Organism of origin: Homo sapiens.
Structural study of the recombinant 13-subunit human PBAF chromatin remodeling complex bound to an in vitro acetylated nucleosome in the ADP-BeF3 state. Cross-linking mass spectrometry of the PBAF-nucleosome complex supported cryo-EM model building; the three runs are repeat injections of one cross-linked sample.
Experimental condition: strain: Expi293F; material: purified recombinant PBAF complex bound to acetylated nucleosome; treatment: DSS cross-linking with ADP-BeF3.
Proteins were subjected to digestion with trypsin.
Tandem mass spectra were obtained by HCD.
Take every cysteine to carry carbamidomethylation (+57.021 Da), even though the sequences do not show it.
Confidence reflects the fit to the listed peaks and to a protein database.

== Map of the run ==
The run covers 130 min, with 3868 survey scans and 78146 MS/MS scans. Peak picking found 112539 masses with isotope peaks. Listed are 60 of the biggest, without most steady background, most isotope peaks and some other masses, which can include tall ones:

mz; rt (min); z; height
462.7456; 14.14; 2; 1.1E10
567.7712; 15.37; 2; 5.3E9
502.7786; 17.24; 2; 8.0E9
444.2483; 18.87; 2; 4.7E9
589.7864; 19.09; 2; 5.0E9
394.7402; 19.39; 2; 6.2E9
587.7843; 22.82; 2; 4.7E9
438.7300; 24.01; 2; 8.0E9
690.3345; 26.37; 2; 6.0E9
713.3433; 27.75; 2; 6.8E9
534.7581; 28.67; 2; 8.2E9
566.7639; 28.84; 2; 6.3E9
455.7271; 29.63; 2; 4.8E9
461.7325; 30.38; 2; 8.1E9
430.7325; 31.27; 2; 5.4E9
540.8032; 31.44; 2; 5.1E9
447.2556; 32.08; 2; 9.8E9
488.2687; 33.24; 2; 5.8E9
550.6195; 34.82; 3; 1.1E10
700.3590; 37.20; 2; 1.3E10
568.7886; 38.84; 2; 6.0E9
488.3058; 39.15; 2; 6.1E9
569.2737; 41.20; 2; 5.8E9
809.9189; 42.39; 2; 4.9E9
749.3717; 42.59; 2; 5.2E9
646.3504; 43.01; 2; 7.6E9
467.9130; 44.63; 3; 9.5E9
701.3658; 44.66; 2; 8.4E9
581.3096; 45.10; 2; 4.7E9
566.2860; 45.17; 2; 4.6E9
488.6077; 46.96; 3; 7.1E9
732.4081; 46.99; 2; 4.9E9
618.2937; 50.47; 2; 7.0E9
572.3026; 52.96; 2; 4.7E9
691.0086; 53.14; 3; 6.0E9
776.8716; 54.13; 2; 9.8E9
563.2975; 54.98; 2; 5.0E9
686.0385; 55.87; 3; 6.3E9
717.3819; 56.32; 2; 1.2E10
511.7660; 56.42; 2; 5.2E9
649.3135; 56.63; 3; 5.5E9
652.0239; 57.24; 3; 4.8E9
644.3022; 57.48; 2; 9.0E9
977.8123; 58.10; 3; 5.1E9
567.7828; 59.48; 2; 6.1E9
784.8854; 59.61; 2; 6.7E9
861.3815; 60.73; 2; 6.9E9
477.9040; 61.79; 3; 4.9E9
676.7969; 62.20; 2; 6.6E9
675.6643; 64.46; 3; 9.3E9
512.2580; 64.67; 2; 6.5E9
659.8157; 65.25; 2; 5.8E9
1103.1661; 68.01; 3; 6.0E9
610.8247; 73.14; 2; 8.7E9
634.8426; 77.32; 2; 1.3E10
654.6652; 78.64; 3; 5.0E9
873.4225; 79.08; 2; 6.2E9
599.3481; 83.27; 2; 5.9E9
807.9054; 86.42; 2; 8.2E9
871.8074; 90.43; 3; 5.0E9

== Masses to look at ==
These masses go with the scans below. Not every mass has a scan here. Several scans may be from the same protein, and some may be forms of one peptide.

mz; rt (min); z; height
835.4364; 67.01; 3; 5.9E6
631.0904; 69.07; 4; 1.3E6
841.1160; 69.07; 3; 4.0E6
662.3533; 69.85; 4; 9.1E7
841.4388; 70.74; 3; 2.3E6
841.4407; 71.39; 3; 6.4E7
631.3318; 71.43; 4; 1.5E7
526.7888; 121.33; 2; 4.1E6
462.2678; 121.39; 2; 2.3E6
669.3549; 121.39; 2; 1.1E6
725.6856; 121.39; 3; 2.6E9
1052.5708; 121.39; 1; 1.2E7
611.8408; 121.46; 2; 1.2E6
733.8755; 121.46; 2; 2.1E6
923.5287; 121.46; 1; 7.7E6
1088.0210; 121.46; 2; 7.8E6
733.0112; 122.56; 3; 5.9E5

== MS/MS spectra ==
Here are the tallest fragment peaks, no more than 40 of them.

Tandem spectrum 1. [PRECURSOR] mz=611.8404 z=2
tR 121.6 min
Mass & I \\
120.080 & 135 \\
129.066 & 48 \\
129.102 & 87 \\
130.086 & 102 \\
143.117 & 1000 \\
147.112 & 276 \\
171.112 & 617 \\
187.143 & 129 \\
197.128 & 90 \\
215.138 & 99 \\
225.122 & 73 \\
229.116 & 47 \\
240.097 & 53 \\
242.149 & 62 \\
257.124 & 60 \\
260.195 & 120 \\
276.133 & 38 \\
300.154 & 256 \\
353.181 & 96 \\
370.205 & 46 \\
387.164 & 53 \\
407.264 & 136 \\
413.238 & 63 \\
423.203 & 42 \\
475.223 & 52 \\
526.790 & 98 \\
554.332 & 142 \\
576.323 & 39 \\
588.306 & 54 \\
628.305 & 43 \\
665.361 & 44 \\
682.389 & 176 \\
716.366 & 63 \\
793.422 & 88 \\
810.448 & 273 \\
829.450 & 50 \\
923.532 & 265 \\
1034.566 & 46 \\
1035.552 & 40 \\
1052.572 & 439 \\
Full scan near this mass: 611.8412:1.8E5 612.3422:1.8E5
Call: AVELQQFFIK, probability 0.99
From: Protein polybromo-1 (PBRM1, Q86U86)
Identified fragments:
mz,ion
147.112,y1
260.195,y2
407.264,y3
554.332,y4
682.389,y5
810.448,y6
923.532,y7
1052.572,y8
526.790,y8++
576.323,y9++
171.112,b2
300.154,b3
413.238,b4
129.102,y1-H2O
130.086,y1-NH3
665.361,y5-NH3
793.422,y6-NH3
1034.566,y8-H2O
1035.552,y8-NH3
143.117,a2
229.116,int VE
242.149,int LQ
257.124,int QQ
276.133,int QF
370.205,int LQQ
423.203,int QFF
120.080,imm(F)

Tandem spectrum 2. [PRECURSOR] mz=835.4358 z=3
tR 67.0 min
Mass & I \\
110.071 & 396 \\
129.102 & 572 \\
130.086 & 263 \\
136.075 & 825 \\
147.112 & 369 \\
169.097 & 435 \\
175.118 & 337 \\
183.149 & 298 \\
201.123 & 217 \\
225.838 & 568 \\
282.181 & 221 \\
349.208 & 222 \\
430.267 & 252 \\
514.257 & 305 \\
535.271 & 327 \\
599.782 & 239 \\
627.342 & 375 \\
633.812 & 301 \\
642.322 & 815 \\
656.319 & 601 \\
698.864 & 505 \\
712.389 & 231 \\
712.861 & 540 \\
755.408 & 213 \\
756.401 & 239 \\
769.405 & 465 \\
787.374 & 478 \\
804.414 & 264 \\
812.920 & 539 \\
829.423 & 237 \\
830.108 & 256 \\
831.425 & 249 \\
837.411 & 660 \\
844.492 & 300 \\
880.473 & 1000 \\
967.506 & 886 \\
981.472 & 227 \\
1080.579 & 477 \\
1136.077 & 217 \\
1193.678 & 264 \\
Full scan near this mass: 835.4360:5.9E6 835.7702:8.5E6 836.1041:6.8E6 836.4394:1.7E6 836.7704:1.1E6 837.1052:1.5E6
Call: IRDELCKN[Ammonia-loss]GEILLSPALSYTTK, probability 0.70
From: Protein polybromo-1 (PBRM1, Q86U86), if the peptide is right
Identified fragments:
mz,ion
147.112,y1
349.208,y3
712.389,y6
880.473,y8
967.506,y9
1080.579,y10
1193.678,y11
514.257,b4
627.342,b5
787.374,b6
599.782,b10++
656.319,b11++
712.861,b12++
769.405,b13++
812.920,b14++
129.102,y1-H2O
130.086,y1-NH3
804.414,b14-NH3++
829.423,precursor-H2O+++
169.097,int PA
201.123,int LS
282.181,int PAL
136.075,imm(Y)

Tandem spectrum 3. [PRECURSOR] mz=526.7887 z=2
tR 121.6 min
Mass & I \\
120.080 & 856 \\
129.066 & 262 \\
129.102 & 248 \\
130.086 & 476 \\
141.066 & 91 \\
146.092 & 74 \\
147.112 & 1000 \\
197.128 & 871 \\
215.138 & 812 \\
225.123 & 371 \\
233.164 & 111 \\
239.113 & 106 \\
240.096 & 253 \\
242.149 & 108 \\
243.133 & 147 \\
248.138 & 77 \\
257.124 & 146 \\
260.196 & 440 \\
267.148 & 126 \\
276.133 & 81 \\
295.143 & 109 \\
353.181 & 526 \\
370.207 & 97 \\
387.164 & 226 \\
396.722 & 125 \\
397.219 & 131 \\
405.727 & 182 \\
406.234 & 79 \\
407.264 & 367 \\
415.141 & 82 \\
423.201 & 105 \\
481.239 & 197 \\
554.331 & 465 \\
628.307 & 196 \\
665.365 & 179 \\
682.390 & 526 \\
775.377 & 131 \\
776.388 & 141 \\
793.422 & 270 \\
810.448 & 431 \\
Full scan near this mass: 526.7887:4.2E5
Compared with scan 1, the neutral mass is about 170.10 Da lighter. The peaks in common include that scan's y1, y2, y3, y4, y5 and y6. Moved by the same mass: that scan's b4 to 243.133 (b2 here).
Call: ELQQFFIK, probability 0.99
From: Protein polybromo-1 (PBRM1, Q86U86)
Identified fragments:
mz,ion
147.112,y1
260.196,y2
407.264,y3
554.331,y4
682.390,y5
810.448,y6
405.727,y6++
243.133,b2
129.102,y1-H2O
130.086,y1-NH3
665.365,y5-NH3
793.422,y6-NH3
397.219,y6-NH3++
225.123,b2-H2O
353.181,b3-H2O
481.239,b4-H2O
628.307,b5-H2O
775.377,b6-H2O
215.138,a2
242.149,int LQ
248.138,int QF-CO
257.124,int QQ
267.148,int FF-CO
276.133,int QF
295.143,int FF
370.207,int LQQ
423.201,int QFF
120.080,imm(F)

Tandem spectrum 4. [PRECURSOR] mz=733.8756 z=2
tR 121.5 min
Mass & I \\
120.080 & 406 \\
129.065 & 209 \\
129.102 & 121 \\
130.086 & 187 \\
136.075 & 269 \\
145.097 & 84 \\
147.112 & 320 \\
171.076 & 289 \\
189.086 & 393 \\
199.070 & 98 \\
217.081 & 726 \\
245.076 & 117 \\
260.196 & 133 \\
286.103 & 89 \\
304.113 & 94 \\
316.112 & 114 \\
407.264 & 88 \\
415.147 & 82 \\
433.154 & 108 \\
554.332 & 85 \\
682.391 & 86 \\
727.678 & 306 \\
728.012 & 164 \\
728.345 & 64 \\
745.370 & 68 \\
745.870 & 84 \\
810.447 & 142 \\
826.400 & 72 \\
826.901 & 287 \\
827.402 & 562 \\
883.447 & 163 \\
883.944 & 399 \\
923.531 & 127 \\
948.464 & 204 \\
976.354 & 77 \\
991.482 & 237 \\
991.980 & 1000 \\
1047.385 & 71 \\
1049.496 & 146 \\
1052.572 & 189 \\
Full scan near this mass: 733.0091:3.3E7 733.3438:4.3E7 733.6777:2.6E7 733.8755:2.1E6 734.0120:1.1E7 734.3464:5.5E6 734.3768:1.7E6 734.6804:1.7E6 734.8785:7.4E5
Against scan 1, the neutral mass is about 244.07 Da heavier. The two peak together, so the shorter may have broken off the longer in the ion source. The peaks in common include that scan's y1, y2, y3, y4, y5, y6, y7 and y8.
Call: EDAVELQQFFIK, probability 0.99
From: Protein polybromo-1 (PBRM1, Q86U86)
Identified fragments:
mz,ion
147.112,y1
260.196,y2
407.264,y3
554.332,y4
682.391,y5
810.447,y6
923.531,y7
1052.572,y8
245.076,b2
316.112,b3
129.102,y1-H2O
130.086,y1-NH3
217.081,a2
120.080,imm(F)

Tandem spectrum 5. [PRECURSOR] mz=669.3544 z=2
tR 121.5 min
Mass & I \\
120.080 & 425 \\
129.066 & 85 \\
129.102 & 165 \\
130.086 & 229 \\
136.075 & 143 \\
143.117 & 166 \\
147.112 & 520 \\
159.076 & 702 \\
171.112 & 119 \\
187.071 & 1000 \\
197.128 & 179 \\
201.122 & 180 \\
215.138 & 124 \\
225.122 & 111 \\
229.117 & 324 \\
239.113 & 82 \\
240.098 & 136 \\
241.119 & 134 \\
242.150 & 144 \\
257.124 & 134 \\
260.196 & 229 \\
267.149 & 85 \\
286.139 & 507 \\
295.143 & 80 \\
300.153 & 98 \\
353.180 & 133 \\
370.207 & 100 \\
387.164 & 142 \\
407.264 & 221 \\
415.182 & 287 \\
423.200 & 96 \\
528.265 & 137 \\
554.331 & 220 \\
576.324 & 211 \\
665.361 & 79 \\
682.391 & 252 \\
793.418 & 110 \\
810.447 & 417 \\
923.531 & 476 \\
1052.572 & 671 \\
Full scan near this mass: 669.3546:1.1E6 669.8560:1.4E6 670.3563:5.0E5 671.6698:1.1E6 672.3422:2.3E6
Compared with scan 1, this peptide measures about 115.03 Da heavier. Shared peaks include that scan's y2, y3, y4, y5, y6, y7, y8 and y9++. Shifted by that mass: scan 1's b2 to 286.139 (b3 here), b3 to 415.182 (b4 here), b4 to 528.265 (b5 here).
Call: DAVELQQFFIK, probability 0.99
From: Protein polybromo-1 (PBRM1, Q86U86)
Identified fragments:
mz,ion
147.112,y1
260.196,y2
407.264,y3
554.331,y4
682.391,y5
810.447,y6
923.531,y7
1052.572,y8
576.324,y9++
187.071,b2
286.139,b3
415.182,b4
528.265,b5
129.102,y1-H2O
130.086,y1-NH3
665.361,y5-NH3
793.418,y6-NH3
159.076,a2
143.117,int AV-CO
171.112,int AV
201.122,int VE-CO
229.117,int VE
242.150,int LQ
257.124,int QQ
267.149,int FF-CO
295.143,int FF
300.153,int AVE
370.207,int LQQ
423.200,int QFF
120.080,imm(F)

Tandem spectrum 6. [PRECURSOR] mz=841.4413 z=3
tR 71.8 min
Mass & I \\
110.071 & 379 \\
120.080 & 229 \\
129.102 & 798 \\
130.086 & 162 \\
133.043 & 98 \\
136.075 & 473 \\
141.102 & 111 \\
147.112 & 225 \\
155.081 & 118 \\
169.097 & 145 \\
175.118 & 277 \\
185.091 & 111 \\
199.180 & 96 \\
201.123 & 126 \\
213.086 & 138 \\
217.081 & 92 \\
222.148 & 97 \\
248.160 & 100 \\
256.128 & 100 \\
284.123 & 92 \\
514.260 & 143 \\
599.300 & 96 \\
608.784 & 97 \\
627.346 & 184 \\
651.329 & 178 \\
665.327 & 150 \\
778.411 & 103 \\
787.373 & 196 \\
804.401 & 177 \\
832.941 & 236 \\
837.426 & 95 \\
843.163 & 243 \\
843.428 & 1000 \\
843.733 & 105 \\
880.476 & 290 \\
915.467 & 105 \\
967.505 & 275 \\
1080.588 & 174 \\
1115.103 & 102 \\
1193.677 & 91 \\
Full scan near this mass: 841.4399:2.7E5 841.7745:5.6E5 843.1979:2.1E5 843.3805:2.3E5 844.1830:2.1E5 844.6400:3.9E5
Call: IRDELCKN[Deamidated]GEILLSPALSYTTK, probability 0.95
From: Protein polybromo-1 (PBRM1, Q86U86)
Identified fragments:
mz,ion
147.112,y1
248.160,y2
599.300,y5
880.476,y8
967.505,y9
1080.588,y10
1193.677,y11
514.260,b4
627.346,b5
787.373,b6
915.467,b7
608.784,b10++
665.327,b11++
778.411,b13++
129.102,y1-H2O
130.086,y1-NH3
256.128,int SPA
133.043,imm(C(cam))
136.075,imm(Y)

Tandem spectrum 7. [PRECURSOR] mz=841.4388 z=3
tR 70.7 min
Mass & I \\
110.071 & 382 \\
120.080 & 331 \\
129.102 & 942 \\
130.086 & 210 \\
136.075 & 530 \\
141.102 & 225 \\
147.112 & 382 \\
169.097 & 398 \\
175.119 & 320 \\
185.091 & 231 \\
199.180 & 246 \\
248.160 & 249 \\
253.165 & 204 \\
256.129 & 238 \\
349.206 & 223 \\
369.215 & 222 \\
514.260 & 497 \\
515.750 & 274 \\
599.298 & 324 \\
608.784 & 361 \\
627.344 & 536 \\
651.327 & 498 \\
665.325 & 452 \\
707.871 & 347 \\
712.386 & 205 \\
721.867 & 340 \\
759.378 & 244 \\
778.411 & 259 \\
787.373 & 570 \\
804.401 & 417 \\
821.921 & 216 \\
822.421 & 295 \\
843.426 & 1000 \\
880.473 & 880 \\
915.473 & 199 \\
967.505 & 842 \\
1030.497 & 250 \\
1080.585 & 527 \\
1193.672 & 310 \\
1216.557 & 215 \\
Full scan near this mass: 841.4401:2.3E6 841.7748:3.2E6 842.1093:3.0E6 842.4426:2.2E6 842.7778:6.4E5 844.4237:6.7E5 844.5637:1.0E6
The same precursor as scan 6. Shared peaks include that scan's b13++, y1, y2, y5, y8, y9, y10 and y11.
Call: IRDELCKN[Deamidated]GEILLSPALSYTTK, probability 0.99
From: Protein polybromo-1 (PBRM1, Q86U86)
Identified fragments:
mz,ion
147.112,y1
248.160,y2
349.206,y3
599.298,y5
712.386,y6
880.473,y8
967.505,y9
1080.585,y10
1193.672,y11
514.260,b4
627.344,b5
787.373,b6
915.473,b7
1030.497,b8
515.750,b8++
1216.557,b10
608.784,b10++
665.325,b11++
721.867,b12++
778.411,b13++
821.921,b14++
129.102,y1-H2O
130.086,y1-NH3
253.165,b2-NH3
759.378,a6
141.102,int PA-CO
169.097,int PA
185.091,int SP
256.129,int SPA
136.075,imm(Y)
822.421,b14++ 13C

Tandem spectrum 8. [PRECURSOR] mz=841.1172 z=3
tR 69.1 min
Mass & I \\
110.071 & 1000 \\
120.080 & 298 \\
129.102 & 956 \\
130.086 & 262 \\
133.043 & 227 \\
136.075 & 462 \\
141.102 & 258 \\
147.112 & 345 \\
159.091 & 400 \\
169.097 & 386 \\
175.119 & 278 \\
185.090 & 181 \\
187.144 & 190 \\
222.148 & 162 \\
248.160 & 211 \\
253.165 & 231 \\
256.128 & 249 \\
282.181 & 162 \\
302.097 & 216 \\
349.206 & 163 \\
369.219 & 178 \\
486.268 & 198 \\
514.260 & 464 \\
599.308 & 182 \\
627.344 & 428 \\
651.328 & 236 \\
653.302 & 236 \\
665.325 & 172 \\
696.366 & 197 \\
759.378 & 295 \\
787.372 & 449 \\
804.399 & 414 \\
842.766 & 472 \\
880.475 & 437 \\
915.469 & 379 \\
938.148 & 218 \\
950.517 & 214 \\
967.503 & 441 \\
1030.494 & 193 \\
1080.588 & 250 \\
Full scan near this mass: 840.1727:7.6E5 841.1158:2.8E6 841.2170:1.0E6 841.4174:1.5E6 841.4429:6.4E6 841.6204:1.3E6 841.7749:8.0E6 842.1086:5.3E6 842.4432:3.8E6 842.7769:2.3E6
Relative to scan 7, the neutral mass is about 0.96 Da lighter. Shared peaks include scan 7's b7, y1, y2, y3, y5, y8, y9 and y10.
Call: IRDELCKNGEILLSPALSYTTK, probability 0.90
From: Protein polybromo-1 (PBRM1, Q86U86)
Identified fragments:
mz,ion
147.112,y1
248.160,y2
349.206,y3
599.308,y5
880.475,y8
967.503,y9
1080.588,y10
514.260,b4
627.344,b5
787.372,b6
915.469,b7
129.102,y1-H2O
130.086,y1-NH3
253.165,b2-NH3
486.268,a4
759.378,a6
256.128,int SPA
282.181,int PAL
133.043,imm(C(cam))
136.075,imm(Y)

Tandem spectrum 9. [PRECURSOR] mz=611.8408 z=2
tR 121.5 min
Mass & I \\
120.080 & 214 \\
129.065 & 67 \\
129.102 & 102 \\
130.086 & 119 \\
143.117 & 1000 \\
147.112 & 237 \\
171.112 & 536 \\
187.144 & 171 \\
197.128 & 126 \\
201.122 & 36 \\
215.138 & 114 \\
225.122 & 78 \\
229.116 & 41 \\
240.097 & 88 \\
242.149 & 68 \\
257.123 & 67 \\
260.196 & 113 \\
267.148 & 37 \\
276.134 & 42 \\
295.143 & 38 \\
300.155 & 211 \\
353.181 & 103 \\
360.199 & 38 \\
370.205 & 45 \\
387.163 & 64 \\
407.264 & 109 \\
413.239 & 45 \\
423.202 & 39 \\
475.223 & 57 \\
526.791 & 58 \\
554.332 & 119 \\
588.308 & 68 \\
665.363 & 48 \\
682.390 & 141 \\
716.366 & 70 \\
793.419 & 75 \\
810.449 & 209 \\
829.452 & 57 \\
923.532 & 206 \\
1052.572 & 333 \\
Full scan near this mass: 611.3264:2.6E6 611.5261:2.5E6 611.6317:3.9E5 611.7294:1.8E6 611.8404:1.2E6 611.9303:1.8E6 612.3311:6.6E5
The same precursor as scan 1 and at about the same time. Shared peaks include scan 1's y2, y3, y4, y5, y6, y7, y8 and y8++.
Call: AVELQQFFIK, probability 0.99
From: Protein polybromo-1 (PBRM1, Q86U86)
Identified fragments:
mz,ion
147.112,y1
260.196,y2
407.264,y3
554.332,y4
682.390,y5
810.449,y6
923.532,y7
1052.572,y8
526.791,y8++
171.112,b2
300.155,b3
413.239,b4
129.102,y1-H2O
130.086,y1-NH3
665.363,y5-NH3
793.419,y6-NH3
143.117,a2
201.122,int VE-CO
229.116,int VE
242.149,int LQ
257.123,int QQ
267.148,int FF-CO
276.134,int QF
295.143,int FF
370.205,int LQQ
423.202,int QFF
120.080,imm(F)

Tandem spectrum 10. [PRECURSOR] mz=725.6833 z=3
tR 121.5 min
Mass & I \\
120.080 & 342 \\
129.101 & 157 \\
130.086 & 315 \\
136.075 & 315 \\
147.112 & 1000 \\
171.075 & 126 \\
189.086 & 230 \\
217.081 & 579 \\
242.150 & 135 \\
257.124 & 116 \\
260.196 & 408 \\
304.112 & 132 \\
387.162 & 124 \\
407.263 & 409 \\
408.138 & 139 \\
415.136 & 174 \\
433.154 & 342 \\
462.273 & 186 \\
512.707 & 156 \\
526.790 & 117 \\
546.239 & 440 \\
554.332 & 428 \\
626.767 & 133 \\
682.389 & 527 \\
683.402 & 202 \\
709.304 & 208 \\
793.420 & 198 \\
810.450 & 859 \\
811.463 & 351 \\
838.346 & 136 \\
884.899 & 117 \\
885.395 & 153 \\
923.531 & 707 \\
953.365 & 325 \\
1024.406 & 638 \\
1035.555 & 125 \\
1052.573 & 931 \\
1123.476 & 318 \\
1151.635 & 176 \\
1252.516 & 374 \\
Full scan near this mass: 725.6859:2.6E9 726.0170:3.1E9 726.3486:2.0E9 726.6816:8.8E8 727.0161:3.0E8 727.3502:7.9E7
Against scan 4, this peptide measures about 708.29 Da heavier. Recurring here: that scan's y1, y2, y3, y4, y5, y6, y7 and y8. Shifted by that mass: scan 4's b2 to 953.365 (b8 here), b3 to 1024.406 (b9 here).
Call: TDSEIYEDAVELQQFFIK, probability 0.99
From: Protein polybromo-1 (PBRM1, Q86U86)
Identified fragments:
mz,ion
147.112,y1
260.196,y2
407.263,y3
554.332,y4
682.389,y5
810.450,y6
923.531,y7
462.273,y7++
1052.573,y8
526.790,y8++
1151.635,y9
217.081,b2
304.112,b3
433.154,b4
546.239,b5
709.304,b6
838.346,b7
953.365,b8
1024.406,b9
1123.476,b10
1252.516,b11
129.101,y1-H2O
130.086,y1-NH3
793.420,y6-NH3
1035.555,y8-NH3
189.086,a2
242.150,int LQ
257.124,int QQ
408.138,int YED
120.080,imm(F)
136.075,imm(Y)

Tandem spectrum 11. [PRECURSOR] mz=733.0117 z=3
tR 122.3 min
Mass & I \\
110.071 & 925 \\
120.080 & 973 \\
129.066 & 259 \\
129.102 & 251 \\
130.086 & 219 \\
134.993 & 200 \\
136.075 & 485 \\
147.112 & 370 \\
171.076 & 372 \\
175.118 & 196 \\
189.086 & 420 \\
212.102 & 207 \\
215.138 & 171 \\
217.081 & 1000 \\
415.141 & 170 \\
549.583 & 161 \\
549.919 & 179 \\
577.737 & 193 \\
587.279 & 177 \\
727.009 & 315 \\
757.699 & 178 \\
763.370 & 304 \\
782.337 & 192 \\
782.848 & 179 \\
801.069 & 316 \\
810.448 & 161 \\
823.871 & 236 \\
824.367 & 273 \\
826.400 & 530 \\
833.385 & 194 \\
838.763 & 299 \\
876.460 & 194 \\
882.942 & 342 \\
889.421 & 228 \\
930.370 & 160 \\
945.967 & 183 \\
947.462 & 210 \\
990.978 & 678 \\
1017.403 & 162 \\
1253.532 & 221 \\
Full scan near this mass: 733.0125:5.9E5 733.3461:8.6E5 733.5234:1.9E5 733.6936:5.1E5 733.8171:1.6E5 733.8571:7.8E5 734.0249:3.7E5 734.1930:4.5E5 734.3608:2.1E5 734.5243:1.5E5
Call: TDSEIYEDAVELQQFFIK with a sodium ion in place of a proton (+21.982 Da) (unlocalised), probability 0.40
From: Protein polybromo-1 (PBRM1, Q86U86), if the peptide is right
Identified fragments:
mz,ion
147.112,y1
810.448,y6
826.400,y13++
882.942,y14++
947.462,y15++
990.978,y16++
217.081,b2
129.102,y1-H2O
130.086,y1-NH3
415.141,b4-H2O
189.086,a2
727.009,precursor-H2O+++
120.080,imm(F)
136.075,imm(Y)

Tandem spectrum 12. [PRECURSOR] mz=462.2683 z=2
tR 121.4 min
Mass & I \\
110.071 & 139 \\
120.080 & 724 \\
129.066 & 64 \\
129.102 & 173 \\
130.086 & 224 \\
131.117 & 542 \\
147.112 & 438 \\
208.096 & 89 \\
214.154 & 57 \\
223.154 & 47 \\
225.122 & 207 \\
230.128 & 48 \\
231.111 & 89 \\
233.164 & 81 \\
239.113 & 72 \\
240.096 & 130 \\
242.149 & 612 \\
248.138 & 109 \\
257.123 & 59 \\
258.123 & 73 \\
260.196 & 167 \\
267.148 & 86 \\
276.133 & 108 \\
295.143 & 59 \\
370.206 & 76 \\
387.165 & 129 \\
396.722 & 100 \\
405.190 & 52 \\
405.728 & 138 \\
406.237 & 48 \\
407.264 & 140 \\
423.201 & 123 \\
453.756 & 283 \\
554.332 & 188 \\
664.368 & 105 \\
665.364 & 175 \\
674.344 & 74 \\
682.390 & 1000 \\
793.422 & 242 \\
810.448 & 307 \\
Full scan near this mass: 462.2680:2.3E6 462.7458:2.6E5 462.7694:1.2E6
Relative to scan 3, the neutral mass is about 129.04 Da lighter. Recurring here: scan 3's y1, y2, y3, y4, y5, y6 and y6++.
Call: LQQFFIK, probability 0.99
From: Protein polybromo-1 (PBRM1, Q86U86)
Identified fragments:
mz,ion
147.112,y1
260.196,y2
407.264,y3
554.332,y4
682.390,y5
810.448,y6
405.728,y6++
242.149,b2
370.206,b3
129.102,y1-H2O
130.086,y1-NH3
665.364,y5-NH3
793.422,y6-NH3
225.122,b2-NH3
214.154,a2
453.756,precursor-NH3++
248.138,int QF-CO
257.123,int QQ
267.148,int FF-CO
276.133,int QF
295.143,int FF
423.201,int QFF
120.080,imm(F)

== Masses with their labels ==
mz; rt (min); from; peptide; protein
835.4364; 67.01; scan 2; IRDELCKN[Ammonia-loss]GEILLSPALSYTTK (uncertain); PBRM1, if the peptide is right
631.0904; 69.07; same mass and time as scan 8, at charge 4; IRDELCKNGEILLSPALSYTTK; PBRM1
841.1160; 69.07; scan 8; IRDELCKNGEILLSPALSYTTK; PBRM1
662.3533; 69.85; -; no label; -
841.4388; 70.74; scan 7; IRDELCKN[Deamidated]GEILLSPALSYTTK; PBRM1
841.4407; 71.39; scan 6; IRDELCKN[Deamidated]GEILLSPALSYTTK; PBRM1
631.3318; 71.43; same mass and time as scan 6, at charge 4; IRDELCKN[Deamidated]GEILLSPALSYTTK; PBRM1
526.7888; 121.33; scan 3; ELQQFFIK; PBRM1
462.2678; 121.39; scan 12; LQQFFIK; PBRM1
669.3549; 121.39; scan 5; DAVELQQFFIK; PBRM1
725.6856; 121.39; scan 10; TDSEIYEDAVELQQFFIK; PBRM1
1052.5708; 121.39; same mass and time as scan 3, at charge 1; ELQQFFIK; PBRM1
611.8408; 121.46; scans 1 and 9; AVELQQFFIK; PBRM1
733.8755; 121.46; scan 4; EDAVELQQFFIK; PBRM1
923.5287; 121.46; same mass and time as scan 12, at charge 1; LQQFFIK; PBRM1
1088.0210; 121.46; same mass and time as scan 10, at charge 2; TDSEIYEDAVELQQFFIK; PBRM1
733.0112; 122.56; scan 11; TDSEIYEDAVELQQFFIK, carrying a sodium ion in place of a proton (+21.982 Da) at an undetermined site (only a guess); PBRM1, if the peptide is right

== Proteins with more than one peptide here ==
- Scans 1, 3, 4, 5, 6, 7, 8, 9, 10 and 12: 7 peptides of Protein polybromo-1 (PBRM1, Q86U86). These scans cover residues 857-896 of its 1689 residues. Scans 2 and 11 may belong here too.